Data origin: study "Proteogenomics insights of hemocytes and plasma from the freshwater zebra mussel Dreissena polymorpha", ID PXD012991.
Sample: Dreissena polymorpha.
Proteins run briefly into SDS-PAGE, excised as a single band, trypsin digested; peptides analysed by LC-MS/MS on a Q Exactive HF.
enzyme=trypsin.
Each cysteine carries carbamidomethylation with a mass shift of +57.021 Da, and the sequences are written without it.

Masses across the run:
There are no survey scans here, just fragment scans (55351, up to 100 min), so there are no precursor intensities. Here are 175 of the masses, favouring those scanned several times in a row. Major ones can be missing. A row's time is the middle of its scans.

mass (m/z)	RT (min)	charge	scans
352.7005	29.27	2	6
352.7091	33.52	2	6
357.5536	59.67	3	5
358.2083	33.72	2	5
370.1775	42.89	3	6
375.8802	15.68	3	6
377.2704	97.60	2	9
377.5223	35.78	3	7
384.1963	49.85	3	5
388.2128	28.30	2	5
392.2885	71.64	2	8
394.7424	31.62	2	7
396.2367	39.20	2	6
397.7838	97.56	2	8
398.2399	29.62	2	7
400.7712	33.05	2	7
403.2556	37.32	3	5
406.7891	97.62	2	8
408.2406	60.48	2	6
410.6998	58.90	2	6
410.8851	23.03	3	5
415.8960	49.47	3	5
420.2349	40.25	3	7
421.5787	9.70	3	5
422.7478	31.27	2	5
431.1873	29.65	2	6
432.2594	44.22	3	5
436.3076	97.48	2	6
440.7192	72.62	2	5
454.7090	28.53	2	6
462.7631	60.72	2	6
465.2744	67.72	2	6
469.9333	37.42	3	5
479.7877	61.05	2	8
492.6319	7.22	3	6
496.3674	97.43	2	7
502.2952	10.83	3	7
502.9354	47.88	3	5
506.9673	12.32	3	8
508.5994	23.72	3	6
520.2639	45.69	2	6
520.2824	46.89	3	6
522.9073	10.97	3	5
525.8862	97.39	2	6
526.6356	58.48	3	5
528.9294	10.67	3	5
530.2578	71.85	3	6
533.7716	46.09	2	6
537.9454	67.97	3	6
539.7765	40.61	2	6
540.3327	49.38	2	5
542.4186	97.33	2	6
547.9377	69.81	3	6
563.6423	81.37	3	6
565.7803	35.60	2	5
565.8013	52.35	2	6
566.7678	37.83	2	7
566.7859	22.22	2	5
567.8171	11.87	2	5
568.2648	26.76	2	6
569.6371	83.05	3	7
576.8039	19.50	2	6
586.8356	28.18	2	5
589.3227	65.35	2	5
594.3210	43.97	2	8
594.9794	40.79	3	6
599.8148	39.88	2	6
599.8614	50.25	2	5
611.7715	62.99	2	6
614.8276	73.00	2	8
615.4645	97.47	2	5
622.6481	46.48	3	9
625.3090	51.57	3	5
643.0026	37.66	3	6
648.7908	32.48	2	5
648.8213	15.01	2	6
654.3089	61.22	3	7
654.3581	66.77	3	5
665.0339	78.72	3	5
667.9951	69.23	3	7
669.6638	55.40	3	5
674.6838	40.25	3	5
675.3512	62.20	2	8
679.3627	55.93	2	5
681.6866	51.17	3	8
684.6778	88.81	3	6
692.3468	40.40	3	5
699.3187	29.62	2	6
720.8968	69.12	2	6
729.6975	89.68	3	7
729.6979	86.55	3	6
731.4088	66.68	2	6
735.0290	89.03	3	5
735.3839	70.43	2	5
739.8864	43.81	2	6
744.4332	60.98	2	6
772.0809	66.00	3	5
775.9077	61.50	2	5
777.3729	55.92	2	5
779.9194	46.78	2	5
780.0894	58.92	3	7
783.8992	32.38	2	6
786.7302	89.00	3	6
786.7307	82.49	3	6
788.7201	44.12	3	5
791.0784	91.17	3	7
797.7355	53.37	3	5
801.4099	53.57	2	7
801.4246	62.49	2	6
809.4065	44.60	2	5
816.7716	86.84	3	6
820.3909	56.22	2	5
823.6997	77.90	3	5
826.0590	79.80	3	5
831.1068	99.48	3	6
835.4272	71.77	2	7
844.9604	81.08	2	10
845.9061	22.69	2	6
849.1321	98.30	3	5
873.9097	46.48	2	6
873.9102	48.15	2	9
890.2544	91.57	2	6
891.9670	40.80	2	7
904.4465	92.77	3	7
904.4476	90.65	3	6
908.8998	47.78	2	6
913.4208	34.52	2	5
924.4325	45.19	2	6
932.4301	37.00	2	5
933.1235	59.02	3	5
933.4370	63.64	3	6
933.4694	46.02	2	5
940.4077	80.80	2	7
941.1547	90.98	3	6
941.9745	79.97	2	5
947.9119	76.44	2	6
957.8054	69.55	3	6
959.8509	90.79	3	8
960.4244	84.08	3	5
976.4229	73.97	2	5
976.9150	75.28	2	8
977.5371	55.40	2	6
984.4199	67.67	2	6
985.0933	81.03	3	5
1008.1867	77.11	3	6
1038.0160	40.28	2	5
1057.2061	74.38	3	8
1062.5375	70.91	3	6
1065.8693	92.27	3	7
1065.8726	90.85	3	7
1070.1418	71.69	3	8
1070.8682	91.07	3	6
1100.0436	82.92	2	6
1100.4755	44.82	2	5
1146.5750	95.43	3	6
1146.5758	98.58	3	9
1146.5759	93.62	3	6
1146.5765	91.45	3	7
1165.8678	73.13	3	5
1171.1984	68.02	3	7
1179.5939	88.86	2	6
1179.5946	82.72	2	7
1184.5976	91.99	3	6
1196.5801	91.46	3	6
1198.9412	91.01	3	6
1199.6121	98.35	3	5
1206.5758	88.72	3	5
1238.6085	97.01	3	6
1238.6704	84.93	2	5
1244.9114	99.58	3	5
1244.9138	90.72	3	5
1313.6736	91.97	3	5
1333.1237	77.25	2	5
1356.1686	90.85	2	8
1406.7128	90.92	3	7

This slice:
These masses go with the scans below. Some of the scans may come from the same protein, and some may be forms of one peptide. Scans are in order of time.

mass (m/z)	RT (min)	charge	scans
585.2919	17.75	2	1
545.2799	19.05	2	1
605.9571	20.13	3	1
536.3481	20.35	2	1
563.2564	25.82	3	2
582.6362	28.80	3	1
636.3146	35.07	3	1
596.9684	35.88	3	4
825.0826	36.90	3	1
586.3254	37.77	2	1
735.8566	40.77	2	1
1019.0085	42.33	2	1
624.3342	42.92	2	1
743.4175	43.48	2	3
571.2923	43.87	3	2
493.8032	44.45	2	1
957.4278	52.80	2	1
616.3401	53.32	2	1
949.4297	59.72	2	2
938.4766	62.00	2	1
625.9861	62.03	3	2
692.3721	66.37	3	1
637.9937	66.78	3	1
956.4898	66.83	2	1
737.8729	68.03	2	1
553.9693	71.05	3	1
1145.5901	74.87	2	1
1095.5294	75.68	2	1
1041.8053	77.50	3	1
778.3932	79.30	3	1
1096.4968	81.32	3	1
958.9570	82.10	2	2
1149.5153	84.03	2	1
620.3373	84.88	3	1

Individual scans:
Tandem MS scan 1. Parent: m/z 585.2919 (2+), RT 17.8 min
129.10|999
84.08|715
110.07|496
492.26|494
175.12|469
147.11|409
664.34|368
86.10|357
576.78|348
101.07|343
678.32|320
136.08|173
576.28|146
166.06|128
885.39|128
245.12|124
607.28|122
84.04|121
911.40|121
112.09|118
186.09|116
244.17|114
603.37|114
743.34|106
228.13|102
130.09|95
Suggested sequence: KRYDDVMSR 0.99
Source protein: SH3 domain-containing protein (DPMN_194384, A0A9D3XYY4)
Peak annotations: 84.08 -> immonium K-NH3 | 112.09 -> immonium R-NH3 | 136.08 -> immonium Y | 175.12 -> y_1 | 245.12 -> y_2-NH3 | 492.26 -> y_4 | 576.28 -> precursor-H2O++ | 576.78 -> precursor-NH3++ | 607.28 -> y_5 | 678.32 -> b_5 | 885.39 -> y_7

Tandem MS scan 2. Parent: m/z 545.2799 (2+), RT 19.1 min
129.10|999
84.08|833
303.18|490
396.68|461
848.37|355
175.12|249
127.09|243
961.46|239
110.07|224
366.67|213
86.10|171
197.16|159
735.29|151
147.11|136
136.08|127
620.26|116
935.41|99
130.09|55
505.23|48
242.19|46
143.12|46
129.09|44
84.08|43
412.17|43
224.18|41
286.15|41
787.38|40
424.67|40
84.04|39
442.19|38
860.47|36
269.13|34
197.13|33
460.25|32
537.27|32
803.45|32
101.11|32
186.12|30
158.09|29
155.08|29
Suggested sequence: KLLDDSDQR 0.99
Source protein: SH3 domain-containing protein (DPMN_194384, A0A9D3XYY4)
Peak annotations: 84.04 -> immonium Q-NH3 | 84.08 -> immonium K-NH3 | 86.10 -> immonium L/I | 101.11 -> a_1 | 158.09 -> y_1-NH3 | 175.12 -> y_1 | 224.18 -> b_2-H2O | 242.19 -> b_2 | 286.15 -> y_2-NH3 | 303.18 -> y_2 | 505.23 -> y_4 | 620.26 -> y_5 | 735.29 -> y_6 | 787.38 -> b_7 | 848.37 -> y_7 | 961.46 -> y_8

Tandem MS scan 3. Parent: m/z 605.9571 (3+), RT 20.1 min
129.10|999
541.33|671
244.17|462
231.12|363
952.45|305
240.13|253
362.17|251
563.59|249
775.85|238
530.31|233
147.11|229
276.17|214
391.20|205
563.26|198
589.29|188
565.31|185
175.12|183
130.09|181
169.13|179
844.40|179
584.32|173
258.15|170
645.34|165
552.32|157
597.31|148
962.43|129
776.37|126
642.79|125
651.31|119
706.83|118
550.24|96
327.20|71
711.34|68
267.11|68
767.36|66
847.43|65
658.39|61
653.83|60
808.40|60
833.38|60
Suggested sequence: KHEDFDRAIDGQQEK 0.99
Source protein: SH3 domain-containing protein (DPMN_194384, A0A9D3XYY4)
Peak annotations: 129.10 -> y_1-H2O | 130.09 -> y_1-NH3 | 147.11 -> y_1 | 258.15 -> y_2-H2O | 563.26 -> y_14+++ | 563.59 -> y_14+++ iso1 | 589.29 -> y_5 | 642.79 -> b_11++ | 653.83 -> y_11++ | 706.83 -> b_12++ | 711.34 -> y_12++ | 775.85 -> y_13++ | 844.40 -> y_14++

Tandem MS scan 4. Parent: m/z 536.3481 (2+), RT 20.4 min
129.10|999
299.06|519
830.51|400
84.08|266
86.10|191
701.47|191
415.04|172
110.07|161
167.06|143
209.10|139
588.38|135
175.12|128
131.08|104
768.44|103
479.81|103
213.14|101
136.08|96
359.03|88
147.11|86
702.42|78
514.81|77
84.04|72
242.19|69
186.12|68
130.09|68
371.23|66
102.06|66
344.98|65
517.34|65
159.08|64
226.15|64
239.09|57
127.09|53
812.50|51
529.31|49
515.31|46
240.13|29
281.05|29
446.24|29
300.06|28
Suggested sequence: IKELAITRK 0.99
Source protein: SH3 domain-containing protein (DPMN_194384, A0A9D3XYY4)
Peak annotations: 84.04 -> immonium E-H2O | 84.08 -> immonium K-NH3 | 86.10 -> immonium L/I | 102.06 -> immonium E | 129.10 -> y_1-H2O | 130.09 -> y_1-NH3 | 147.11 -> y_1 | 242.19 -> b_2 | 371.23 -> b_3 | 479.81 -> y_8++ | 517.34 -> y_4 | 588.38 -> y_5 | 701.47 -> y_6 | 812.50 -> y_7-H2O | 830.51 -> y_7

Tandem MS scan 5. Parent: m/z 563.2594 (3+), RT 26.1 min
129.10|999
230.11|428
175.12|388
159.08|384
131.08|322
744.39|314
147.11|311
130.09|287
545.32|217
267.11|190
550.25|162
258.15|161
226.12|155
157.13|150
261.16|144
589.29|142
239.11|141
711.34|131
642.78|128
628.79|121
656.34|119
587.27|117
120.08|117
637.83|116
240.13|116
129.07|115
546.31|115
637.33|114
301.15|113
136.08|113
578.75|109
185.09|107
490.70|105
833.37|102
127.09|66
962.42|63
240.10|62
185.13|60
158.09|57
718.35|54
Relative to scan 3, the neutral mass is about 128.09 Da lighter. Shared peaks include scan 3's y_1, y_5 and y_12++. Moved by the same mass, divided by the ion's charge: scan 3's b_11++ to 578.75 (b_10++ here), b_12++ to 642.78 (b_11++ here).
Suggested sequence: HEDFDRAIDGQQEK 0.90
Source protein: SH3 domain-containing protein (DPMN_194384, A0A9D3XYY4)
Peak annotations: 120.08 -> immonium F | 129.10 -> y_1-H2O | 130.09 -> y_1-NH3 | 147.11 -> y_1 | 239.11 -> a_2 | 258.15 -> y_2-H2O | 267.11 -> b_2 | 550.25 -> b_9++ | 578.75 -> b_10++ | 589.29 -> y_5 | 642.78 -> b_11++ | 711.34 -> y_12++

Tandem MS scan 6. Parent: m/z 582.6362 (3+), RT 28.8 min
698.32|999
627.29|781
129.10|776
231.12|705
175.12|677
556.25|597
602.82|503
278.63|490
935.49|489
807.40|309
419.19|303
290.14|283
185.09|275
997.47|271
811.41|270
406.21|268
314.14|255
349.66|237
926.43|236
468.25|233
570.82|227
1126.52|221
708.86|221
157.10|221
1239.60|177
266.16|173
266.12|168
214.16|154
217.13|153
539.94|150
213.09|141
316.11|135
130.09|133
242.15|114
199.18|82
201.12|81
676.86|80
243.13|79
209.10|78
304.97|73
Suggested sequence: KHQLLEADIAAHEDR 0.99
Source protein: SH3 domain-containing protein (DPMN_194384, A0A9D3XYY4)
Peak annotations: 175.12 -> y_1 | 209.10 -> int AH | 214.16 -> int QL-CO | 242.15 -> int QL | 243.13 -> int LE | 266.12 -> int HQ | 266.16 -> b_2 | 278.63 -> y_4++ | 290.14 -> y_2 | 314.14 -> y_5++ | 316.11 -> int EAD | 349.66 -> y_6++ | 406.21 -> y_7++ | 419.19 -> y_3 | 468.25 -> b_8++ | 539.94 -> y_14+++ | 556.25 -> y_4 | 627.29 -> y_5 | 698.32 -> y_6 | 811.41 -> y_7 | 926.43 -> y_8 | 935.49 -> b_8 | 997.47 -> y_9 | 1126.52 -> y_10 | 1239.60 -> y_11

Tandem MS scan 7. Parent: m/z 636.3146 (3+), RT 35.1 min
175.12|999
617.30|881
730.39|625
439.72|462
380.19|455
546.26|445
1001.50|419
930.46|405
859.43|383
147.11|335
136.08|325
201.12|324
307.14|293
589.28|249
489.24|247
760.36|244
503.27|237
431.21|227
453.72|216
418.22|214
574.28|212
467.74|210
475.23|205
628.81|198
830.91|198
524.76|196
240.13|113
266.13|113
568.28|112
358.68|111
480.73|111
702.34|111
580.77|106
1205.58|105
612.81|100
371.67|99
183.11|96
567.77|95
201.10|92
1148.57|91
Suggested sequence: HQK[Carbamyl]HQGFAAELAANADR 0.85
Source protein: SH3 domain-containing protein (DPMN_194384, A0A9D3XYY4)
Peak annotations: 175.12 -> y_1 | 266.13 -> b_2 | 371.67 -> b_6-NH3++ | 380.19 -> b_6++ | 453.72 -> b_7++ | 475.23 -> y_4 | 480.73 -> b_8-NH3++ | 489.24 -> b_8++ | 524.76 -> b_9++ | 546.26 -> y_5 | 574.28 -> b_4 | 580.77 -> b_10-NH3++ | 589.28 -> b_10++ | 617.30 -> y_6 | 702.34 -> b_5 | 730.39 -> y_7 | 859.43 -> y_8 | 930.46 -> y_9 | 1001.50 -> y_10 | 1148.57 -> y_11 | 1205.58 -> y_12

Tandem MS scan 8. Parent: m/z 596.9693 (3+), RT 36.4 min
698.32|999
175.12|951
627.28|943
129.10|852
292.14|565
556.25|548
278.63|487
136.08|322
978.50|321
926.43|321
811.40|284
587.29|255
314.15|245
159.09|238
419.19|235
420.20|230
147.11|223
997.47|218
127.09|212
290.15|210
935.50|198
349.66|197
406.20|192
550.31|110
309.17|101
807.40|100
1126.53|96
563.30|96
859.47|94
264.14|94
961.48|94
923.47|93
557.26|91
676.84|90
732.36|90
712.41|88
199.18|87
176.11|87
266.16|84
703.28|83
Against scan 6, the neutral mass is about 43.00 Da heavier. The peaks in common include that scan's y_5, y_5++, y_6, y_6++, y_7, y_7++, y_8 and y_9. Shifted by that mass: that scan's b_2 to 309.17, b_8 to 978.50.
Suggested sequence: K[Carbamyl]HQLLEADIAAHEDR 0.65 / [Carbamyl]-KHQLLEADIAAHEDR 0.15
Localization is not certain.
Source protein: SH3 domain-containing protein (DPMN_194384, A0A9D3XYY4), if the peptide is right
Peak annotations under the best match: 175.12 -> y_1 | 278.63 -> y_4++ | 290.15 -> y_2 | 292.14 -> b_2-NH3 | 309.17 -> b_2 | 314.15 -> y_5++ | 349.66 -> y_6++ | 406.20 -> y_7++ | 419.19 -> y_3 | 420.20 -> b_3-NH3 | 550.31 -> b_4 | 556.25 -> y_4 | 627.28 -> y_5 | 676.84 -> y_12++ | 698.32 -> y_6 | 732.36 -> y_13-NH3++ | 811.40 -> y_7 | 926.43 -> y_8 | 961.48 -> b_8-NH3 | 978.50 -> b_8 | 997.47 -> y_9

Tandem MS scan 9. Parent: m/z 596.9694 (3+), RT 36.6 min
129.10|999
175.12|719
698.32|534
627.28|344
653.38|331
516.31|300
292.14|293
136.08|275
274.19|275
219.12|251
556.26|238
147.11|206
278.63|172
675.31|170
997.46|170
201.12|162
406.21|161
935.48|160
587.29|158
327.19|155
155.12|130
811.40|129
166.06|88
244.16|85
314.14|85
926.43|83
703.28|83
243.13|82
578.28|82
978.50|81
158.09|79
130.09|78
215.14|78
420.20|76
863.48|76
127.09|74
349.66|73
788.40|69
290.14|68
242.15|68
Suggested sequence: [Carbamyl]-KHQLLEADIAAHEDR 0.40 / K[Carbamyl]HQLLEADIAAHEDR 0.35
Localization is not certain.
Source protein: SH3 domain-containing protein (DPMN_194384, A0A9D3XYY4), if the peptide is right
Peak annotations under the best match: 158.09 -> y_1-NH3 | 175.12 -> y_1 | 215.14 -> int LE-CO | 219.12 -> b_3++ | 242.15 -> int QL | 243.13 -> int LE | 278.63 -> y_4++ | 290.14 -> y_2 | 292.14 -> b_2-NH3 | 314.14 -> y_5++ | 349.66 -> y_6++ | 406.21 -> y_7++ | 420.20 -> b_3-NH3 | 556.26 -> y_4 | 627.28 -> y_5 | 698.32 -> y_6 | 811.40 -> y_7 | 863.48 -> b_7 | 926.43 -> y_8 | 978.50 -> b_8 | 997.46 -> y_9

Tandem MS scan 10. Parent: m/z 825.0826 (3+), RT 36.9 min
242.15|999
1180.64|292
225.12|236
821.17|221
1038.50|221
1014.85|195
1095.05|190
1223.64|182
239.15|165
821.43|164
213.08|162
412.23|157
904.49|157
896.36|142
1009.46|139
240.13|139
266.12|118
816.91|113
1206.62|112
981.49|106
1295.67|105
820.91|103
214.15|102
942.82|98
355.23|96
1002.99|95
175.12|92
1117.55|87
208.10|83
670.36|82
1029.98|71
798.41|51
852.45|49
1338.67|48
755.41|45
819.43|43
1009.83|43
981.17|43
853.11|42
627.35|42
Suggested sequence: LQIASDESYKDPTNIQSK[Carbamyl]HQK 0.20 / LQIASDESYK[Carbamyl]DPTNIQSKHQK 0.05
Localization is not certain.
Source protein: SH3 domain-containing protein (DPMN_194384, A0A9D3XYY4), if the peptide is right
Peak annotations under the best match: 214.15 -> a_2 | 225.12 -> b_2-NH3 | 242.15 -> b_2 | 355.23 -> b_3 | 412.23 -> y_3 | 670.36 -> y_5 | 798.41 -> y_6 | 1117.55 -> b_10-H2O | 1206.62 -> y_10-NH3 | 1223.64 -> y_10 | 1338.67 -> y_11

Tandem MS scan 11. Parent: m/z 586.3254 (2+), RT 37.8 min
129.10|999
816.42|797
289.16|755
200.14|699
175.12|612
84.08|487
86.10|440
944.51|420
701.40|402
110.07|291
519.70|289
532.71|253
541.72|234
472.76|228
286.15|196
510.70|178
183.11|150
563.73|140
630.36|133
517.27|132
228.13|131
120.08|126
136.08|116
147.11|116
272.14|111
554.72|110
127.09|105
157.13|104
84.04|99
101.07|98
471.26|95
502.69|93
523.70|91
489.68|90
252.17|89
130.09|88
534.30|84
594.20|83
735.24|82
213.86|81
Suggested sequence: NLKDALIDNR 0.99
Source protein: SH3 domain-containing protein (DPMN_194384, A0A9D3XYY4)
Peak annotations: 84.08 -> immonium K-NH3 | 86.10 -> immonium L/I | 175.12 -> y_1 | 200.14 -> a_2 | 228.13 -> b_2 | 272.14 -> y_2-NH3 | 289.16 -> y_2 | 471.26 -> b_4 | 472.76 -> y_8++ | 517.27 -> y_4 | 630.36 -> y_5 | 701.40 -> y_6 | 816.42 -> y_7 | 944.51 -> y_8

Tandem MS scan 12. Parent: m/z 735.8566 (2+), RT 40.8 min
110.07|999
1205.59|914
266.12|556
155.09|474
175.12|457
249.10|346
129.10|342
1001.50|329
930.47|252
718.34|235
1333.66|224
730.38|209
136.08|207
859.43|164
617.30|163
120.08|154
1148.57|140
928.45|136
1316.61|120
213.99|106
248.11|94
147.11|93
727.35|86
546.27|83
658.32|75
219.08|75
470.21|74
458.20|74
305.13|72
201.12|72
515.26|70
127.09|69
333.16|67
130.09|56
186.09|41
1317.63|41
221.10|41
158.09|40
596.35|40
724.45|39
Compared with scan 7, the neutral mass is about 436.22 Da lighter. The peaks in common include scan 7's y_5, y_6, y_7, y_8, y_9, y_10, y_11 and y_12.
Suggested sequence: HQGFAAELAANADR 0.99
Source protein: SH3 domain-containing protein (DPMN_194384, A0A9D3XYY4)
Peak annotations: 110.07 -> immonium H | 120.08 -> immonium F | 158.09 -> y_1-NH3 | 175.12 -> y_1 | 186.09 -> int QG | 248.11 -> b_2-H2O | 249.10 -> b_2-NH3 | 266.12 -> b_2 | 305.13 -> b_3-H2O | 333.16 -> int QGF | 458.20 -> y_4-NH3 | 470.21 -> b_4 | 546.27 -> y_5 | 617.30 -> y_6 | 658.32 -> y_13-H2O++ | 727.35 -> precursor-NH3++ | 730.38 -> y_7 | 859.43 -> y_8 | 930.47 -> y_9 | 1001.50 -> y_10 | 1148.57 -> y_11 | 1205.59 -> y_12 | 1333.66 -> y_13

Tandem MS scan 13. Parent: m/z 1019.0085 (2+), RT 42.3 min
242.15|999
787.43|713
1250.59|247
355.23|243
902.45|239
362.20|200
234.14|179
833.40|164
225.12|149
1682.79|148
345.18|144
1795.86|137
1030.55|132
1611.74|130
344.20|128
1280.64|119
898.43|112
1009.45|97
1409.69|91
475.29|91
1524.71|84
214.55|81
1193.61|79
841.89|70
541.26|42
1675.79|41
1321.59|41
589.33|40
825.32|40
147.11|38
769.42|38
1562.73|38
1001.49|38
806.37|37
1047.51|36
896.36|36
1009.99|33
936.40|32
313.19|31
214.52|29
Suggested sequence: LQIASDESYKDPTNIQSK 0.99
Source protein: SH3 domain-containing protein (DPMN_194384, A0A9D3XYY4)
Peak annotations: 147.11 -> y_1 | 225.12 -> b_2-NH3 | 234.14 -> y_2 | 242.15 -> b_2 | 313.19 -> int QIA | 344.20 -> y_3-H2O | 345.18 -> y_3-NH3 | 355.23 -> b_3 | 362.20 -> y_3 | 475.29 -> y_4 | 589.33 -> y_5 | 769.42 -> y_7-H2O | 787.43 -> y_7 | 806.37 -> y_14++ | 841.89 -> y_15++ | 898.43 -> y_16++ | 902.45 -> y_8 | 1009.99 -> precursor-H2O++ | 1030.55 -> y_9 | 1193.61 -> y_10 | 1250.59 -> b_11 | 1280.64 -> y_11 | 1409.69 -> y_12 | 1524.71 -> y_13 | 1562.73 -> b_14 | 1611.74 -> y_14 | 1675.79 -> b_15 | 1682.79 -> y_15 | 1795.86 -> y_16

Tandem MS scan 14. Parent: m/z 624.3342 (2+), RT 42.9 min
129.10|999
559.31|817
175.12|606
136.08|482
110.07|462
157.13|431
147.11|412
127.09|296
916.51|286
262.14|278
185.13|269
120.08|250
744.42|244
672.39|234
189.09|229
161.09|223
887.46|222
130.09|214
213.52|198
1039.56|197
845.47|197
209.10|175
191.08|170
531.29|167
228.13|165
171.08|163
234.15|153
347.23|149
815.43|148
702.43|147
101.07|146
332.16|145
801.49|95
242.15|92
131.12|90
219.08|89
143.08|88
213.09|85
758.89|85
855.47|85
Suggested sequence: ALM[Oxidation]ATGQALIDK 0.99
Source protein: SH3 domain-containing protein (DPMN_194384, A0A9D3XYY4)
Peak annotations: 101.07 -> immonium Q | 129.10 -> y_1-H2O | 130.09 -> y_1-NH3 | 147.11 -> y_1 | 157.13 -> a_2 | 185.13 -> b_2 | 262.14 -> y_2 | 332.16 -> b_3 | 744.42 -> y_7 | 845.47 -> y_8 | 916.51 -> y_9

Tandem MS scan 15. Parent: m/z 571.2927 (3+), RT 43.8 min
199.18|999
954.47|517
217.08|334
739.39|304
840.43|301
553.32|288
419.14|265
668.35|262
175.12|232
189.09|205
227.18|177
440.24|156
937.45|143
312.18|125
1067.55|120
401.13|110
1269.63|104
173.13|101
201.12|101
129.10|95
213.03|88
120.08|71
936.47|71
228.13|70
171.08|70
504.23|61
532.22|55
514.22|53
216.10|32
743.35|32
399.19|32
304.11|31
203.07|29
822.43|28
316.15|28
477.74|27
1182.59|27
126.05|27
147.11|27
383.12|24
Suggested sequence: LISESDINTADIQHR 0.99
Source protein: SH3 domain-containing protein (DPMN_194384, A0A9D3XYY4)
Peak annotations: 173.13 -> int IS-CO | 175.12 -> y_1 | 189.09 -> int SE-CO | 199.18 -> a_2 | 201.12 -> int IS | 203.07 -> int SD | 216.10 -> int NT | 217.08 -> int SE | 227.18 -> b_2 | 228.13 -> int IN | 304.11 -> int SES | 312.18 -> y_2 | 316.15 -> int SDI | 419.14 -> int SESD | 440.24 -> y_3 | 477.74 -> y_8++ | 553.32 -> y_4 | 668.35 -> y_5 | 739.39 -> y_6 | 743.35 -> y_13++ | 840.43 -> y_7 | 936.47 -> y_8-H2O | 937.45 -> y_8-NH3 | 954.47 -> y_8 | 1067.55 -> y_9 | 1182.59 -> y_10 | 1269.63 -> y_11

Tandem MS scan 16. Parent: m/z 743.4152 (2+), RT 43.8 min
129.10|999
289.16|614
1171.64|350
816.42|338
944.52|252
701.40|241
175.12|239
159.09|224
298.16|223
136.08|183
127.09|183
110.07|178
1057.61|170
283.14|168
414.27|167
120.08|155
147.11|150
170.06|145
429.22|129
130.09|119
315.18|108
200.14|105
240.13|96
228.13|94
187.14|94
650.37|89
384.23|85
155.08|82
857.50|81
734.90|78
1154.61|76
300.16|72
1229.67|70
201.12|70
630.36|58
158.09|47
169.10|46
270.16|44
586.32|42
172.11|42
Compared with scan 11, this peptide measures about 314.18 Da heavier. Shared peaks include that scan's y_1, y_2, y_5, y_6, y_7 and y_8.
Suggested sequence: WKNLKDALIDNR 0.99
Source protein: SH3 domain-containing protein (DPMN_194384, A0A9D3XYY4)
Peak annotations: 158.09 -> y_1-NH3 | 159.09 -> immonium W | 175.12 -> y_1 | 200.14 -> int NL-CO | 228.13 -> int NL | 289.16 -> y_2 | 298.16 -> b_2-NH3 | 315.18 -> b_2 | 429.22 -> b_3 | 586.32 -> y_10++ | 630.36 -> y_5 | 650.37 -> y_11++ | 701.40 -> y_6 | 734.90 -> precursor-NH3++ | 816.42 -> y_7 | 944.52 -> y_8 | 1057.61 -> y_9 | 1154.61 -> y_10-NH3 | 1171.64 -> y_10

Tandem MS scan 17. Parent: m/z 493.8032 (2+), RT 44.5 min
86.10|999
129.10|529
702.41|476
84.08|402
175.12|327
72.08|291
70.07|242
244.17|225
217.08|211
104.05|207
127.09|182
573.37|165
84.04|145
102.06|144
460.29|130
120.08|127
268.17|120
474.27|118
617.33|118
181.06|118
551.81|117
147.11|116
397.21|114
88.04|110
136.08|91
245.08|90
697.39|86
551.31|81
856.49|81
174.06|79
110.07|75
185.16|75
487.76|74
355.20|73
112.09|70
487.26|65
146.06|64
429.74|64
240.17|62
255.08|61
Suggested sequence: IK[Carbamyl]ELAITR 0.85
Source protein: SH3 domain-containing protein (DPMN_194384, A0A9D3XYY4)
Peak annotations: 84.04 -> immonium E-H2O | 86.10 -> immonium L/I | 102.06 -> immonium E | 112.09 -> immonium R-NH3 | 175.12 -> y_1 | 268.17 -> b_2-NH3 | 397.21 -> b_3-NH3 | 460.29 -> y_4 | 573.37 -> y_5 | 702.41 -> y_6 | 856.49 -> y_7-NH3

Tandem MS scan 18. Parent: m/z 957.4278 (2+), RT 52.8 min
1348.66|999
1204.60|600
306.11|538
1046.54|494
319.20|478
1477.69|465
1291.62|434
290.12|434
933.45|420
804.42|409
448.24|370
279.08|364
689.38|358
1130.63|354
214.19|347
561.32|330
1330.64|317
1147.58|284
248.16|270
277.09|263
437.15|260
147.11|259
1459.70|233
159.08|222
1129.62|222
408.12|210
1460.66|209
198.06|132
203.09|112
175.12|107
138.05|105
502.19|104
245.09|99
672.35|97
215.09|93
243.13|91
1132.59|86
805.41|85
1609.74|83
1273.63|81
Suggested sequence: SAMM[Oxidation]EGSGTLEDQLEATK 0.70 / SAM[Oxidation]MEGSGTLEDQLEATK 0.30
Localization is not certain.
Source protein: SH3 domain-containing protein (DPMN_194384, A0A9D3XYY4)
Peak annotations under the best match: 147.11 -> y_1 | 159.08 -> b_2 | 203.09 -> int AM | 243.13 -> int LE | 248.16 -> y_2 | 277.09 -> int M[Oxidation]E | 279.08 -> int MM[Oxidation] | 290.12 -> b_3 | 319.20 -> y_3 | 408.12 -> int MM[Oxidation]E | 437.15 -> b_4 | 448.24 -> y_4 | 502.19 -> b_5-CH4SO | 561.32 -> y_5 | 672.35 -> y_6-NH3 | 689.38 -> y_6 | 804.42 -> y_7 | 933.45 -> y_8 | 1046.54 -> y_9 | 1147.58 -> y_10 | 1204.60 -> y_11 | 1273.63 -> y_12-H2O | 1291.62 -> y_12 | 1330.64 -> y_13-H2O | 1348.66 -> y_13 | 1459.70 -> y_14-H2O | 1460.66 -> y_14-NH3 | 1477.69 -> y_14

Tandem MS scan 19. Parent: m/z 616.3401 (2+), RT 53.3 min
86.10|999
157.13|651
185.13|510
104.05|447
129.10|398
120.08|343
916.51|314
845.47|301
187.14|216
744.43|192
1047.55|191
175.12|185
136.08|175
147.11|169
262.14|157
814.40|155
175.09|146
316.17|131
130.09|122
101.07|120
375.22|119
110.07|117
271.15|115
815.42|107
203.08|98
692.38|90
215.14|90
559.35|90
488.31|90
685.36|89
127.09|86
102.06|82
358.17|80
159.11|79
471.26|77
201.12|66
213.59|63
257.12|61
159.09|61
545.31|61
Relative to scan 14, this peptide measures about 15.99 Da lighter. Recurring here: that scan's b_2, y_1, y_2, y_7, y_8 and y_9. Shifted by that mass: that scan's b_3 to 316.17.
Suggested sequence: ALMATGQALIDK 0.99
Source protein: SH3 domain-containing protein (DPMN_194384, A0A9D3XYY4)
Peak annotations: 86.10 -> immonium L/I | 101.07 -> immonium Q | 104.05 -> immonium M | 129.10 -> y_1-H2O | 130.09 -> y_1-NH3 | 147.11 -> y_1 | 157.13 -> a_2 | 175.09 -> int MA-CO | 185.13 -> b_2 | 203.08 -> int MA | 257.12 -> int GQA | 262.14 -> y_2 | 316.17 -> b_3 | 358.17 -> int ATGQ | 375.22 -> y_3 | 488.31 -> y_4 | 744.43 -> y_7 | 845.47 -> y_8 | 916.51 -> y_9 | 1047.55 -> y_10

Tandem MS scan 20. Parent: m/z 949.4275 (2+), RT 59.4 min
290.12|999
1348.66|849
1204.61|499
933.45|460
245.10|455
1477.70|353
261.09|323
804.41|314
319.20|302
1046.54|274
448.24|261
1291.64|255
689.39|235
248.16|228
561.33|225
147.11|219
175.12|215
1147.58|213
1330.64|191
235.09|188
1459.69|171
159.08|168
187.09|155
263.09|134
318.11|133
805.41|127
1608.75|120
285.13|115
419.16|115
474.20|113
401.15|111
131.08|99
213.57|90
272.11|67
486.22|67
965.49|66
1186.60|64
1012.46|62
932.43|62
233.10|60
Suggested sequence: SAMMEGSGTLEDQLEATK 0.99
Source protein: SH3 domain-containing protein (DPMN_194384, A0A9D3XYY4)
Peak annotations: 131.08 -> a_2 | 147.11 -> y_1 | 159.08 -> b_2 | 233.10 -> int ME-CO | 235.09 -> int MM-CO | 248.16 -> y_2 | 261.09 -> int ME | 263.09 -> int MM | 272.11 -> b_3-H2O | 290.12 -> b_3 | 318.11 -> int MEG | 319.20 -> y_3 | 448.24 -> y_4 | 486.22 -> int LEDQ | 561.33 -> y_5 | 689.39 -> y_6 | 804.41 -> y_7 | 933.45 -> y_8 | 1046.54 -> y_9 | 1147.58 -> y_10 | 1186.60 -> y_11-H2O | 1204.61 -> y_11 | 1291.64 -> y_12 | 1330.64 -> y_13-H2O | 1348.66 -> y_13 | 1459.69 -> y_14-H2O | 1477.70 -> y_14 | 1608.75 -> y_15

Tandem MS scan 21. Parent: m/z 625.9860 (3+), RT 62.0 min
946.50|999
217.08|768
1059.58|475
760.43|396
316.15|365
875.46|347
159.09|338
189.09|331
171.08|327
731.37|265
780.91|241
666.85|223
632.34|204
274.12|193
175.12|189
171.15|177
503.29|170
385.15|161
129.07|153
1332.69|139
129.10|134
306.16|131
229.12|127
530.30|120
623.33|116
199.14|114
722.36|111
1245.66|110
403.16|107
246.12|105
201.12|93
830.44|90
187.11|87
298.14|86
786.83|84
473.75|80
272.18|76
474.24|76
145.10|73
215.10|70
Suggested sequence: TDVVESWIADKETQVR 0.99
Source protein: SH3 domain-containing protein (DPMN_194384, A0A9D3XYY4)
Peak annotations: 159.09 -> immonium W | 171.15 -> int VV-CO | 175.12 -> y_1 | 187.11 -> int DV-CO | 189.09 -> a_2 | 199.14 -> int VV | 201.12 -> int VE-CO | 215.10 -> int DV | 217.08 -> b_2 | 229.12 -> int VE | 246.12 -> int SW-CO | 274.12 -> int SW | 298.14 -> b_3-H2O | 316.15 -> b_3 | 385.15 -> int ESW-H2O | 403.16 -> int ESW | 473.75 -> y_8++ | 503.29 -> y_4 | 530.30 -> y_9++ | 623.33 -> y_10++ | 632.34 -> y_5 | 666.85 -> y_11++ | 722.36 -> y_12-H2O++ | 731.37 -> y_12++ | 760.43 -> y_6 | 780.91 -> y_13++ | 830.44 -> y_14++ | 875.46 -> y_7 | 946.50 -> y_8 | 1059.58 -> y_9 | 1245.66 -> y_10 | 1332.69 -> y_11

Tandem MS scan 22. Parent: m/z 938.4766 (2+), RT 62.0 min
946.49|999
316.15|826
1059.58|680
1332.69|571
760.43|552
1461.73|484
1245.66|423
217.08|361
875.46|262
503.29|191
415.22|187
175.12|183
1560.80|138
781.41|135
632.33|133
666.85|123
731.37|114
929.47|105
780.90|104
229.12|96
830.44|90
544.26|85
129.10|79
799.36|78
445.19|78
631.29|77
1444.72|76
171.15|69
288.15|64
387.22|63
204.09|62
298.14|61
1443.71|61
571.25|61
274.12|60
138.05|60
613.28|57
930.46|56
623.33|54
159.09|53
The same neutral mass as scan 21, at another charge and at about the same time. Recurring here: that scan's y_9, y_10, y_10++, y_11, y_11++, y_12++, y_13++ and y_14++.
Suggested sequence: TDVVESWIADKETQVR 0.99
Source protein: SH3 domain-containing protein (DPMN_194384, A0A9D3XYY4)
Peak annotations: 159.09 -> immonium W | 175.12 -> y_1 | 217.08 -> b_2 | 229.12 -> int VE | 274.12 -> int SW | 288.15 -> a_3 | 298.14 -> b_3-H2O | 316.15 -> b_3 | 387.22 -> a_4 | 415.22 -> b_4 | 503.29 -> y_4 | 544.26 -> b_5 | 613.28 -> b_6-H2O | 623.33 -> y_10++ | 631.29 -> b_6 | 632.33 -> y_5 | 666.85 -> y_11++ | 731.37 -> y_12++ | 760.43 -> y_6 | 780.90 -> y_13++ | 781.41 -> y_13++ iso1 | 799.36 -> b_7-H2O | 830.44 -> y_14++ | 875.46 -> y_7 | 929.47 -> precursor-H2O++ | 930.46 -> b_8 | 946.49 -> y_8 | 1059.58 -> y_9 | 1245.66 -> y_10 | 1332.69 -> y_11 | 1443.71 -> y_12-H2O | 1444.72 -> y_12-H2O iso1 | 1461.73 -> y_12 | 1560.80 -> y_13

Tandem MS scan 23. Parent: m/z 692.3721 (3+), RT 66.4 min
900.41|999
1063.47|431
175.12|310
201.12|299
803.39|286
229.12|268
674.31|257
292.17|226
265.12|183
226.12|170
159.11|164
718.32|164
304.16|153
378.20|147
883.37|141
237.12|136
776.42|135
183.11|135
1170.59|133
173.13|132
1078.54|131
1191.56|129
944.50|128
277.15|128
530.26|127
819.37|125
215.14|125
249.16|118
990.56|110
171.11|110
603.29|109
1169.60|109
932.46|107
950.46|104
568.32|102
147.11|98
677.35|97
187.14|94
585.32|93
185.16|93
Suggested sequence: LKSLAEQWETLVDKSAEK 0.60
Source protein: SH3 domain-containing protein (DPMN_194384, A0A9D3XYY4), if the peptide is right
Peak annotations: 147.11 -> y_1 | 677.35 -> y_6 | 776.42 -> y_7 | 990.56 -> y_9 | 1169.60 -> b_10-NH3
Probably mixed in: LDITYLYKYPEGSPEER, 3+, precursor 691.68. Ions: 175.12 -> y_1 | 229.12 -> b_2 | 304.16 -> y_2 | 530.26 -> y_4 | 674.31 -> y_6 | 900.41 -> y_8 | 1063.47 -> y_9 | 1191.56 -> y_10

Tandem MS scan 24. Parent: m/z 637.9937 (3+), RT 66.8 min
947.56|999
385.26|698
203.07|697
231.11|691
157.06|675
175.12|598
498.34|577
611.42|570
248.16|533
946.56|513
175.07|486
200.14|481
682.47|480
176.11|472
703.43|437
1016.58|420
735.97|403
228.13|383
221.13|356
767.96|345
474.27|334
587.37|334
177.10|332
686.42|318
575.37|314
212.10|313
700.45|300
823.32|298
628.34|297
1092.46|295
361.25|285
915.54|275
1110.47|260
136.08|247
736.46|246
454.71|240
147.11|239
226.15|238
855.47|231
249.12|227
Suggested sequence: SDEYGRDLSSVQTLLTK 0.99
Source protein: SH3 domain-containing protein (DPMN_194384, A0A9D3XYY4)
Peak annotations: 136.08 -> immonium Y | 147.11 -> y_1 | 175.07 -> a_2 | 203.07 -> b_2 | 248.16 -> y_2 | 361.25 -> y_3 | 575.37 -> y_5 | 703.43 -> y_6 | 823.32 -> b_7 | 855.47 -> y_15++ | 1092.46 -> b_10-H2O | 1110.47 -> b_10
Probably mixed in: FTEPPKLVGNM[Oxidation]ALLPLR, 3+, precursor 638.03. Ions: 175.12 -> y_1 | 249.12 -> b_2 | 385.26 -> y_3 | 498.34 -> y_4 | 611.42 -> y_5 | 682.47 -> y_6

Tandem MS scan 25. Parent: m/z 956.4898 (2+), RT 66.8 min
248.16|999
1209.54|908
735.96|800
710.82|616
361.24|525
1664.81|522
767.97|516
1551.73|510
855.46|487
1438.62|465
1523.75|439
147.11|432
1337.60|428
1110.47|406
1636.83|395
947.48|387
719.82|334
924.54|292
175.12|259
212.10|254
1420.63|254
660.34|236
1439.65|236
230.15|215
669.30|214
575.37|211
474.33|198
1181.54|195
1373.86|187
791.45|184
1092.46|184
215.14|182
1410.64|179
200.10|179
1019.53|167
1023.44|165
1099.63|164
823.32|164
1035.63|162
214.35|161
Same neutral mass as scan 24, in a different charge state and at about the same time. The peaks in common include that scan's b_7, b_10, y_1, y_2, y_3, y_5 and y_15++.
Suggested sequence: SDEYGRDLSSVQTLLTK 0.99
Source protein: SH3 domain-containing protein (DPMN_194384, A0A9D3XYY4)
Peak annotations: 147.11 -> y_1 | 215.14 -> int TL | 230.15 -> y_2-H2O | 248.16 -> y_2 | 361.24 -> y_3 | 474.33 -> y_4 | 575.37 -> y_5 | 669.30 -> b_12++ | 710.82 -> b_13-H2O++ | 719.82 -> b_13++ | 823.32 -> b_7 | 855.46 -> y_15++ | 947.48 -> precursor-H2O++ | 1023.44 -> b_9 | 1092.46 -> b_10-H2O | 1110.47 -> b_10 | 1181.54 -> a_11 | 1209.54 -> b_11 | 1337.60 -> b_12 | 1420.63 -> b_13-H2O | 1551.73 -> b_14 | 1664.81 -> b_15

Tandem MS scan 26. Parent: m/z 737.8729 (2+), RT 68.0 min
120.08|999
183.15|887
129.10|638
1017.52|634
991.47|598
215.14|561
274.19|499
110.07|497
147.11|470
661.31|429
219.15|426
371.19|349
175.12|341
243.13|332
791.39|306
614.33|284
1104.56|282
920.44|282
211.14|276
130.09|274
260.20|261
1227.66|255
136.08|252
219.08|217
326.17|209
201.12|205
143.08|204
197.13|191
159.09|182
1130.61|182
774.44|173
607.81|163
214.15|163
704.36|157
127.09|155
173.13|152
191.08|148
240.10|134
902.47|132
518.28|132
Suggested sequence: LEQLAESWEELK 0.99
Source protein: SH3 domain-containing protein (DPMN_194384, A0A9D3XYY4)
Peak annotations: 129.10 -> y_1-H2O | 130.09 -> y_1-NH3 | 147.11 -> y_1 | 159.09 -> immonium W | 215.14 -> a_2 | 243.13 -> b_2 | 260.20 -> y_2 | 371.19 -> b_3 | 518.28 -> y_4 | 607.81 -> y_10-H2O++ | 704.36 -> y_5 | 791.39 -> y_6 | 920.44 -> y_7 | 991.47 -> y_8 | 1104.56 -> y_9

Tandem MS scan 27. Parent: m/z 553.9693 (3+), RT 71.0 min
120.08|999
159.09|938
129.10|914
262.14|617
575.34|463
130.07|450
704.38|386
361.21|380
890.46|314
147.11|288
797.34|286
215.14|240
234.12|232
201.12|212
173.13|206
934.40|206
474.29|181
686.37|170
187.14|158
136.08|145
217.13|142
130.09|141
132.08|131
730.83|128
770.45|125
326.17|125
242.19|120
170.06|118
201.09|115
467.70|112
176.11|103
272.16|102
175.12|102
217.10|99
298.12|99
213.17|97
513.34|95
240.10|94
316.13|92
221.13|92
Suggested sequence: LKSLAEQWETLVDK 0.99
Source protein: SH3 domain-containing protein (DPMN_194384, A0A9D3XYY4)
Peak annotations: 129.10 -> y_1-H2O | 130.09 -> y_1-NH3 | 147.11 -> y_1 | 159.09 -> immonium W | 173.13 -> int SL-CO | 187.14 -> int TL-CO | 201.09 -> int AE | 201.12 -> int SL | 215.14 -> int TL | 242.19 -> b_2 | 262.14 -> y_2 | 272.16 -> int SLA | 298.12 -> int WE-H2O | 316.13 -> int WE | 361.21 -> y_3 | 474.29 -> y_4 | 513.34 -> b_5 | 575.34 -> y_5 | 686.37 -> y_6-H2O | 704.38 -> y_6 | 770.45 -> b_7 | 890.46 -> y_7

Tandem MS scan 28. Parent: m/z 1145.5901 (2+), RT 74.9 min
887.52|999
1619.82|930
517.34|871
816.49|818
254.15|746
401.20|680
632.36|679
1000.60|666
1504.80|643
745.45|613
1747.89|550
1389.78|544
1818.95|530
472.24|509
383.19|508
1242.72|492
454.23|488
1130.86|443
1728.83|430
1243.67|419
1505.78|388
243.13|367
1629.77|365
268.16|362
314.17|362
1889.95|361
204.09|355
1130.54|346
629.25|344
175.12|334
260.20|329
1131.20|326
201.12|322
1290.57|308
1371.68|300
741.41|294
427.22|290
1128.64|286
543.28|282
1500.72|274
Suggested sequence: ASLEAAQDDFNQLAALDKEIK 0.90
Source protein: SH3 domain-containing protein (DPMN_194384, A0A9D3XYY4)
Peak annotations: 201.12 -> int SL | 243.13 -> int LE | 254.15 -> b_3-H2O | 260.20 -> y_2 | 314.17 -> int LEA | 383.19 -> b_4-H2O | 401.20 -> b_4 | 454.23 -> b_5-H2O | 472.24 -> b_5 | 517.34 -> y_4 | 543.28 -> b_6 | 632.36 -> y_5 | 745.45 -> y_6 | 816.49 -> y_7 | 887.52 -> y_8 | 1000.60 -> y_9 | 1242.72 -> y_11 | 1290.57 -> b_12 | 1389.78 -> y_12 | 1504.80 -> y_13 | 1619.82 -> y_14 | 1747.89 -> y_15 | 1818.95 -> y_16 | 1889.95 -> y_17

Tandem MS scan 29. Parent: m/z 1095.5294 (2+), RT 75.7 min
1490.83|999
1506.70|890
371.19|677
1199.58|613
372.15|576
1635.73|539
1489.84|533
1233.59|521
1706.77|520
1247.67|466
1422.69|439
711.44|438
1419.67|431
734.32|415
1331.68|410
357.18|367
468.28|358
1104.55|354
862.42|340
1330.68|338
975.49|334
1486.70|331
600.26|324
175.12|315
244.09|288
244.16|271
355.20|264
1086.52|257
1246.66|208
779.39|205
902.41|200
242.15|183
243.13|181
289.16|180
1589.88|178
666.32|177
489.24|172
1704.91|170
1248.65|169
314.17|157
Against scan 26, this peptide measures about 715.31 Da heavier. Shared peaks include scan 26's b_2 and b_3. Moved by the same mass: scan 26's y_1 to 862.42 (y_7 here), y_2 to 975.49 (y_8 here), y_4 to 1233.59 (y_10 here), y_5 to 1419.67 (y_11 here), y_6 to 1506.70 (y_12 here).
Suggested sequence: LEQLAESWEELKNMAENR 0.99
Source protein: SH3 domain-containing protein (DPMN_194384, A0A9D3XYY4)
Peak annotations: 175.12 -> y_1 | 242.15 -> int QL | 243.13 -> b_2 | 244.09 -> int EN | 289.16 -> y_2 | 314.17 -> int LAE | 371.19 -> b_3 | 489.24 -> y_4 | 734.32 -> y_6 | 862.42 -> y_7 | 975.49 -> y_8 | 1104.55 -> y_9 | 1233.59 -> y_10 | 1419.67 -> y_11 | 1506.70 -> y_12 | 1635.73 -> y_13 | 1706.77 -> y_14

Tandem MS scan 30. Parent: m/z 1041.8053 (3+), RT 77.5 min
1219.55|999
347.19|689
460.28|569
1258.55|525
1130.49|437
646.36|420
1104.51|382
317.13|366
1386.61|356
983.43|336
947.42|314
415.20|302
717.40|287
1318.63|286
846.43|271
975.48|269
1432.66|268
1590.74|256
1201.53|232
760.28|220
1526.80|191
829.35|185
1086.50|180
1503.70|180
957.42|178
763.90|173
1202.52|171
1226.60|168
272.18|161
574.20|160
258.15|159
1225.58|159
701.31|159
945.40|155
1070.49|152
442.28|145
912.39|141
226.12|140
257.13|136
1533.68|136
Suggested sequence: GQMLEESHAFQQFSANVDEEEAWIAEK 0.99
Source protein: SH3 domain-containing protein (DPMN_194384, A0A9D3XYY4)
Peak annotations: 257.13 -> int QQ | 258.15 -> y_2-H2O | 317.13 -> b_3 | 347.19 -> y_3 | 460.28 -> y_4 | 646.36 -> y_5 | 717.40 -> y_6 | 846.43 -> y_7 | 912.39 -> b_8 | 975.48 -> y_8 | 983.43 -> b_9 | 1086.50 -> y_9-H2O | 1104.51 -> y_9 | 1130.49 -> b_10 | 1201.53 -> y_10-H2O | 1202.52 -> y_10-NH3 | 1219.55 -> y_10 | 1258.55 -> b_11 | 1318.63 -> y_11 | 1386.61 -> b_12 | 1432.66 -> y_12 | 1503.70 -> y_13 | 1533.68 -> b_13 | 1590.74 -> y_14

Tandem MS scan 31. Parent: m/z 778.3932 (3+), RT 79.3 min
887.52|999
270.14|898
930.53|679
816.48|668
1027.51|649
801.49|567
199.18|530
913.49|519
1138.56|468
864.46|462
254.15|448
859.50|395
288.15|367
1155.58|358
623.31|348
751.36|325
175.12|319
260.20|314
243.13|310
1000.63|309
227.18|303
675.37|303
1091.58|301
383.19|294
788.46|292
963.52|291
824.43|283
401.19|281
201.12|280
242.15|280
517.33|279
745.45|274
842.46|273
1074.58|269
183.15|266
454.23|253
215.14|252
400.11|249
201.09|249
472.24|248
Suggested sequence: ASLEAAQDDFNQLAALDK[Carbamyl]EIK 0.30 / ASLEAAQDDFNQLAALDKEIK[Carbamyl] 0.05
Localization is not certain.
Source protein: SH3 domain-containing protein (DPMN_194384, A0A9D3XYY4), if the peptide is right
Peak annotations under the best match: 254.15 -> b_3-H2O | 260.20 -> y_2 | 383.19 -> b_4-H2O | 454.23 -> b_5-H2O | 472.24 -> b_5 | 675.37 -> y_5 | 788.46 -> y_6 | 842.46 -> y_7-NH3 | 859.50 -> y_7 | 913.49 -> y_8-NH3 | 930.53 -> y_8

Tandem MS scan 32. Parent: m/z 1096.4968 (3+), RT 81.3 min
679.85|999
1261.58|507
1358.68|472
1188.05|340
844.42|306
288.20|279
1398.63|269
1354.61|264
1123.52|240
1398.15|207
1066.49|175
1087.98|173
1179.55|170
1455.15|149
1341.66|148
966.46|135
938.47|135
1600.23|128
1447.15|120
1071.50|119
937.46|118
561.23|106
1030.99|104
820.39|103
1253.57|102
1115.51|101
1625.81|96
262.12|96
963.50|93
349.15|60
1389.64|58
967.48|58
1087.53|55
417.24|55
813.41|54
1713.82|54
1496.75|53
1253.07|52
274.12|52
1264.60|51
Suggested sequence: ASAFNSWFENAEEDLTDPVRCNSVEEIR with an M+2 precursor 0.85
Source protein: SH3 domain-containing protein (DPMN_194384, A0A9D3XYY4)
Peak annotations: 262.12 -> int FN | 274.12 -> int SW | 288.20 -> y_2 | 417.24 -> y_3 | 561.23 -> b_6-NH3 | 679.85 -> y_11++ | 844.42 -> y_14++ | 966.46 -> y_16++ | 1030.99 -> y_17++ | 1066.49 -> y_18++ | 1123.52 -> y_19++ | 1179.55 -> y_20-NH3++ | 1188.05 -> y_20++ | 1253.07 -> y_21-NH3++ | 1253.57 -> y_21-NH3++ iso1 | 1261.58 -> y_21++ | 1341.66 -> y_11-NH3 | 1354.61 -> y_22++ | 1358.68 -> y_11 | 1389.64 -> y_23-NH3++ | 1398.15 -> y_23++ | 1455.15 -> y_24++

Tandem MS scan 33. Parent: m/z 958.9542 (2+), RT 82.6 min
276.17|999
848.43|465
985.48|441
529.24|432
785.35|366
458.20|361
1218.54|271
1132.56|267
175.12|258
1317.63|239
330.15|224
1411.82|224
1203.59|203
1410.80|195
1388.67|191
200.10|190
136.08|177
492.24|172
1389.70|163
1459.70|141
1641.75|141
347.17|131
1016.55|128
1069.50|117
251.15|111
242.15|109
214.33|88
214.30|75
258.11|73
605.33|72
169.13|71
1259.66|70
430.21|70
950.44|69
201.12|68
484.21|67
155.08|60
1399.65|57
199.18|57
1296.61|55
Suggested sequence: [Gln->pyro-Glu]-QFAQAANAFHGWLTDTR 0.99
Source protein: SH3 domain-containing protein (DPMN_194384, A0A9D3XYY4)
Peak annotations: 175.12 -> y_1 | 200.10 -> int AQ | 276.17 -> y_2 | 330.15 -> b_3 | 347.17 -> int FAQ | 430.21 -> a_4 | 458.20 -> b_4 | 492.24 -> y_4 | 529.24 -> b_5 | 605.33 -> y_5 | 785.35 -> b_8 | 848.43 -> y_7 | 950.44 -> precursor-NH3++ | 985.48 -> y_8 | 1069.50 -> b_10 | 1132.56 -> y_9 | 1203.59 -> y_10 | 1317.63 -> y_11 | 1388.67 -> y_12 | 1459.70 -> y_13 | 1641.75 -> b_15

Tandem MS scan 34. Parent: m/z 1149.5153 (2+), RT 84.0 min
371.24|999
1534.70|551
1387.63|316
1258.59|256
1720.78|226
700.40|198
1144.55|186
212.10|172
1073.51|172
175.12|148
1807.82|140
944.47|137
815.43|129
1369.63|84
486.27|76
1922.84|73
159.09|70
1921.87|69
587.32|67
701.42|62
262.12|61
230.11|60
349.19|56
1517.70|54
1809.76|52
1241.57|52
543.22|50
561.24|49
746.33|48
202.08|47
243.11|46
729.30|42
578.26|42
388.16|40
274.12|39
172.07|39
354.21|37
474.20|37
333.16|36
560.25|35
Suggested sequence: ASAFNSWFENAEEDLTDPVR 0.99
Source protein: SH3 domain-containing protein (DPMN_194384, A0A9D3XYY4)
Peak annotations: 159.09 -> immonium W | 175.12 -> y_1 | 202.08 -> int NS | 212.10 -> b_3-H2O | 230.11 -> b_3 | 262.12 -> int FN | 274.12 -> int SW | 333.16 -> int AFN | 354.21 -> y_3-NH3 | 371.24 -> y_3 | 388.16 -> int NSW | 474.20 -> b_5-NH3 | 486.27 -> y_4 | 560.25 -> b_6-H2O | 561.24 -> b_6-NH3 | 578.26 -> b_6 | 587.32 -> y_5 | 700.40 -> y_6 | 746.33 -> b_7-H2O | 815.43 -> y_7 | 944.47 -> y_8 | 1073.51 -> y_9 | 1144.55 -> y_10 | 1241.57 -> y_11-NH3 | 1258.59 -> y_11 | 1369.63 -> y_12-H2O | 1387.63 -> y_12 | 1534.70 -> y_13 | 1720.78 -> y_14 | 1807.82 -> y_15 | 1921.87 -> y_16

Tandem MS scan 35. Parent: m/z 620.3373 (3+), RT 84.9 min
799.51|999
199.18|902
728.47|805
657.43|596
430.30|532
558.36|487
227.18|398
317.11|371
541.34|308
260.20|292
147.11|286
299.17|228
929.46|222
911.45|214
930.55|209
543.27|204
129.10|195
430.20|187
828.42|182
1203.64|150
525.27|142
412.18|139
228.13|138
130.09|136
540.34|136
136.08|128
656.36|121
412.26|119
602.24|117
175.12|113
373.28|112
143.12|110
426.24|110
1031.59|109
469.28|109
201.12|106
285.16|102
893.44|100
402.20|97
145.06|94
Suggested sequence: LLSGGDLGDTMAAVQGLLK 0.99
Source protein: SH3 domain-containing protein (DPMN_194384, A0A9D3XYY4)
Peak annotations: 129.10 -> y_1-H2O | 130.09 -> y_1-NH3 | 145.06 -> int SG | 147.11 -> y_1 | 199.18 -> a_2 | 201.12 -> int LS | 227.18 -> b_2 | 228.13 -> int VQ | 260.20 -> y_2 | 285.16 -> int VQG | 299.17 -> int AVQ | 317.11 -> int SGGD | 373.28 -> y_3 | 412.26 -> int QGLL | 430.30 -> y_4 | 525.27 -> b_6-H2O | 541.34 -> y_5-NH3 | 543.27 -> b_6 | 558.36 -> y_5 | 656.36 -> b_7 | 657.43 -> y_6 | 728.47 -> y_7 | 799.51 -> y_8 | 828.42 -> b_9 | 911.45 -> b_10-H2O | 929.46 -> b_10 | 930.55 -> y_9 | 1031.59 -> y_10 | 1203.64 -> y_12

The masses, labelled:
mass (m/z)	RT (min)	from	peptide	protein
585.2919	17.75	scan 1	KRYDDVMSR	SH3 domain-containing protein (A0A9D3XYY4)
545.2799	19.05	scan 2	KLLDDSDQR	SH3 domain-containing protein (A0A9D3XYY4)
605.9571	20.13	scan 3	KHEDFDRAIDGQQEK	SH3 domain-containing protein (A0A9D3XYY4)
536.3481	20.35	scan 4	IKELAITRK	SH3 domain-containing protein (A0A9D3XYY4)
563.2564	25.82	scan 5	HEDFDRAIDGQQEK	SH3 domain-containing protein (A0A9D3XYY4)
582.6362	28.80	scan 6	KHQLLEADIAAHEDR	SH3 domain-containing protein (A0A9D3XYY4)
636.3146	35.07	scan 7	HQK[Carbamyl]HQGFAAELAANADR	SH3 domain-containing protein (A0A9D3XYY4)
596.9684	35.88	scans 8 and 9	K[Carbamyl]HQLLEADIAAHEDR (uncertain)	SH3 domain-containing protein (A0A9D3XYY4), if the peptide is right
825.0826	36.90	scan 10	LQIASDESYKDPTNIQSK[Carbamyl]HQK (only a guess)	SH3 domain-containing protein (A0A9D3XYY4), if the peptide is right
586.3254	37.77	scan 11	NLKDALIDNR	SH3 domain-containing protein (A0A9D3XYY4)
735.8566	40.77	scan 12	HQGFAAELAANADR	SH3 domain-containing protein (A0A9D3XYY4)
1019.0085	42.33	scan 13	LQIASDESYKDPTNIQSK	SH3 domain-containing protein (A0A9D3XYY4)
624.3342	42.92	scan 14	ALM[Oxidation]ATGQALIDK	SH3 domain-containing protein (A0A9D3XYY4)
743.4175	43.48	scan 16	WKNLKDALIDNR	SH3 domain-containing protein (A0A9D3XYY4)
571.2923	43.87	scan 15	LISESDINTADIQHR	SH3 domain-containing protein (A0A9D3XYY4)
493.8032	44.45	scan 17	IK[Carbamyl]ELAITR	SH3 domain-containing protein (A0A9D3XYY4)
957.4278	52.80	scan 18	SAMM[Oxidation]EGSGTLEDQLEATK (site uncertain)	SH3 domain-containing protein (A0A9D3XYY4)
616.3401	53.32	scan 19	ALMATGQALIDK	SH3 domain-containing protein (A0A9D3XYY4)
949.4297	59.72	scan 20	SAMMEGSGTLEDQLEATK	SH3 domain-containing protein (A0A9D3XYY4)
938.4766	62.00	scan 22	TDVVESWIADKETQVR	SH3 domain-containing protein (A0A9D3XYY4)
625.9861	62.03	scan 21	TDVVESWIADKETQVR	SH3 domain-containing protein (A0A9D3XYY4)
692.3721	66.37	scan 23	LKSLAEQWETLVDKSAEK (uncertain)	SH3 domain-containing protein (A0A9D3XYY4), if the peptide is right
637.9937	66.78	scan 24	SDEYGRDLSSVQTLLTK	SH3 domain-containing protein (A0A9D3XYY4)
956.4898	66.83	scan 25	SDEYGRDLSSVQTLLTK	SH3 domain-containing protein (A0A9D3XYY4)
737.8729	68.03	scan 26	LEQLAESWEELK	SH3 domain-containing protein (A0A9D3XYY4)
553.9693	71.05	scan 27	LKSLAEQWETLVDK	SH3 domain-containing protein (A0A9D3XYY4)
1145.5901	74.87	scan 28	ASLEAAQDDFNQLAALDKEIK	SH3 domain-containing protein (A0A9D3XYY4)
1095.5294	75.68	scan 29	LEQLAESWEELKNMAENR	SH3 domain-containing protein (A0A9D3XYY4)
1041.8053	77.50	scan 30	GQMLEESHAFQQFSANVDEEEAWIAEK	SH3 domain-containing protein (A0A9D3XYY4)
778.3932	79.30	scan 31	ASLEAAQDDFNQLAALDK[Carbamyl]EIK (only a guess)	SH3 domain-containing protein (A0A9D3XYY4), if the peptide is right
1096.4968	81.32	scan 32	ASAFNSWFENAEEDLTDPVRCNSVEEIR with an M+2 precursor	SH3 domain-containing protein (A0A9D3XYY4)
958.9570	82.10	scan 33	[Gln->pyro-Glu]-QFAQAANAFHGWLTDTR	SH3 domain-containing protein (A0A9D3XYY4)
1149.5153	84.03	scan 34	ASAFNSWFENAEEDLTDPVR	SH3 domain-containing protein (A0A9D3XYY4)
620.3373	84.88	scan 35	LLSGGDLGDTMAAVQGLLK	SH3 domain-containing protein (A0A9D3XYY4)

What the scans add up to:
- Scans 1, 2, 3, 4, 5, 6, 7, 11, 12, 13, 14, 15, 16, 17, 18, 19, 20, 21, 22, 24, 25, 26, 27, 28, 29, 30, 32, 33, 34 and 35: 26 peptides of SH3 domain-containing protein (DPMN_194384, A0A9D3XYY4). These scans cover residues 1137-1151, 1184-1195, 1222-1256, 1259-1270, 1284-1297, 1350-1364, 1400-1408, 1481-1540, 1543-1561, 1636-1668, 1707-1715, 1718-1726, 1751-1778, 1789-1809 and 1860-1894 of its 1925 residues. Scans 8, 9, 10, 23 and 31 may belong here too.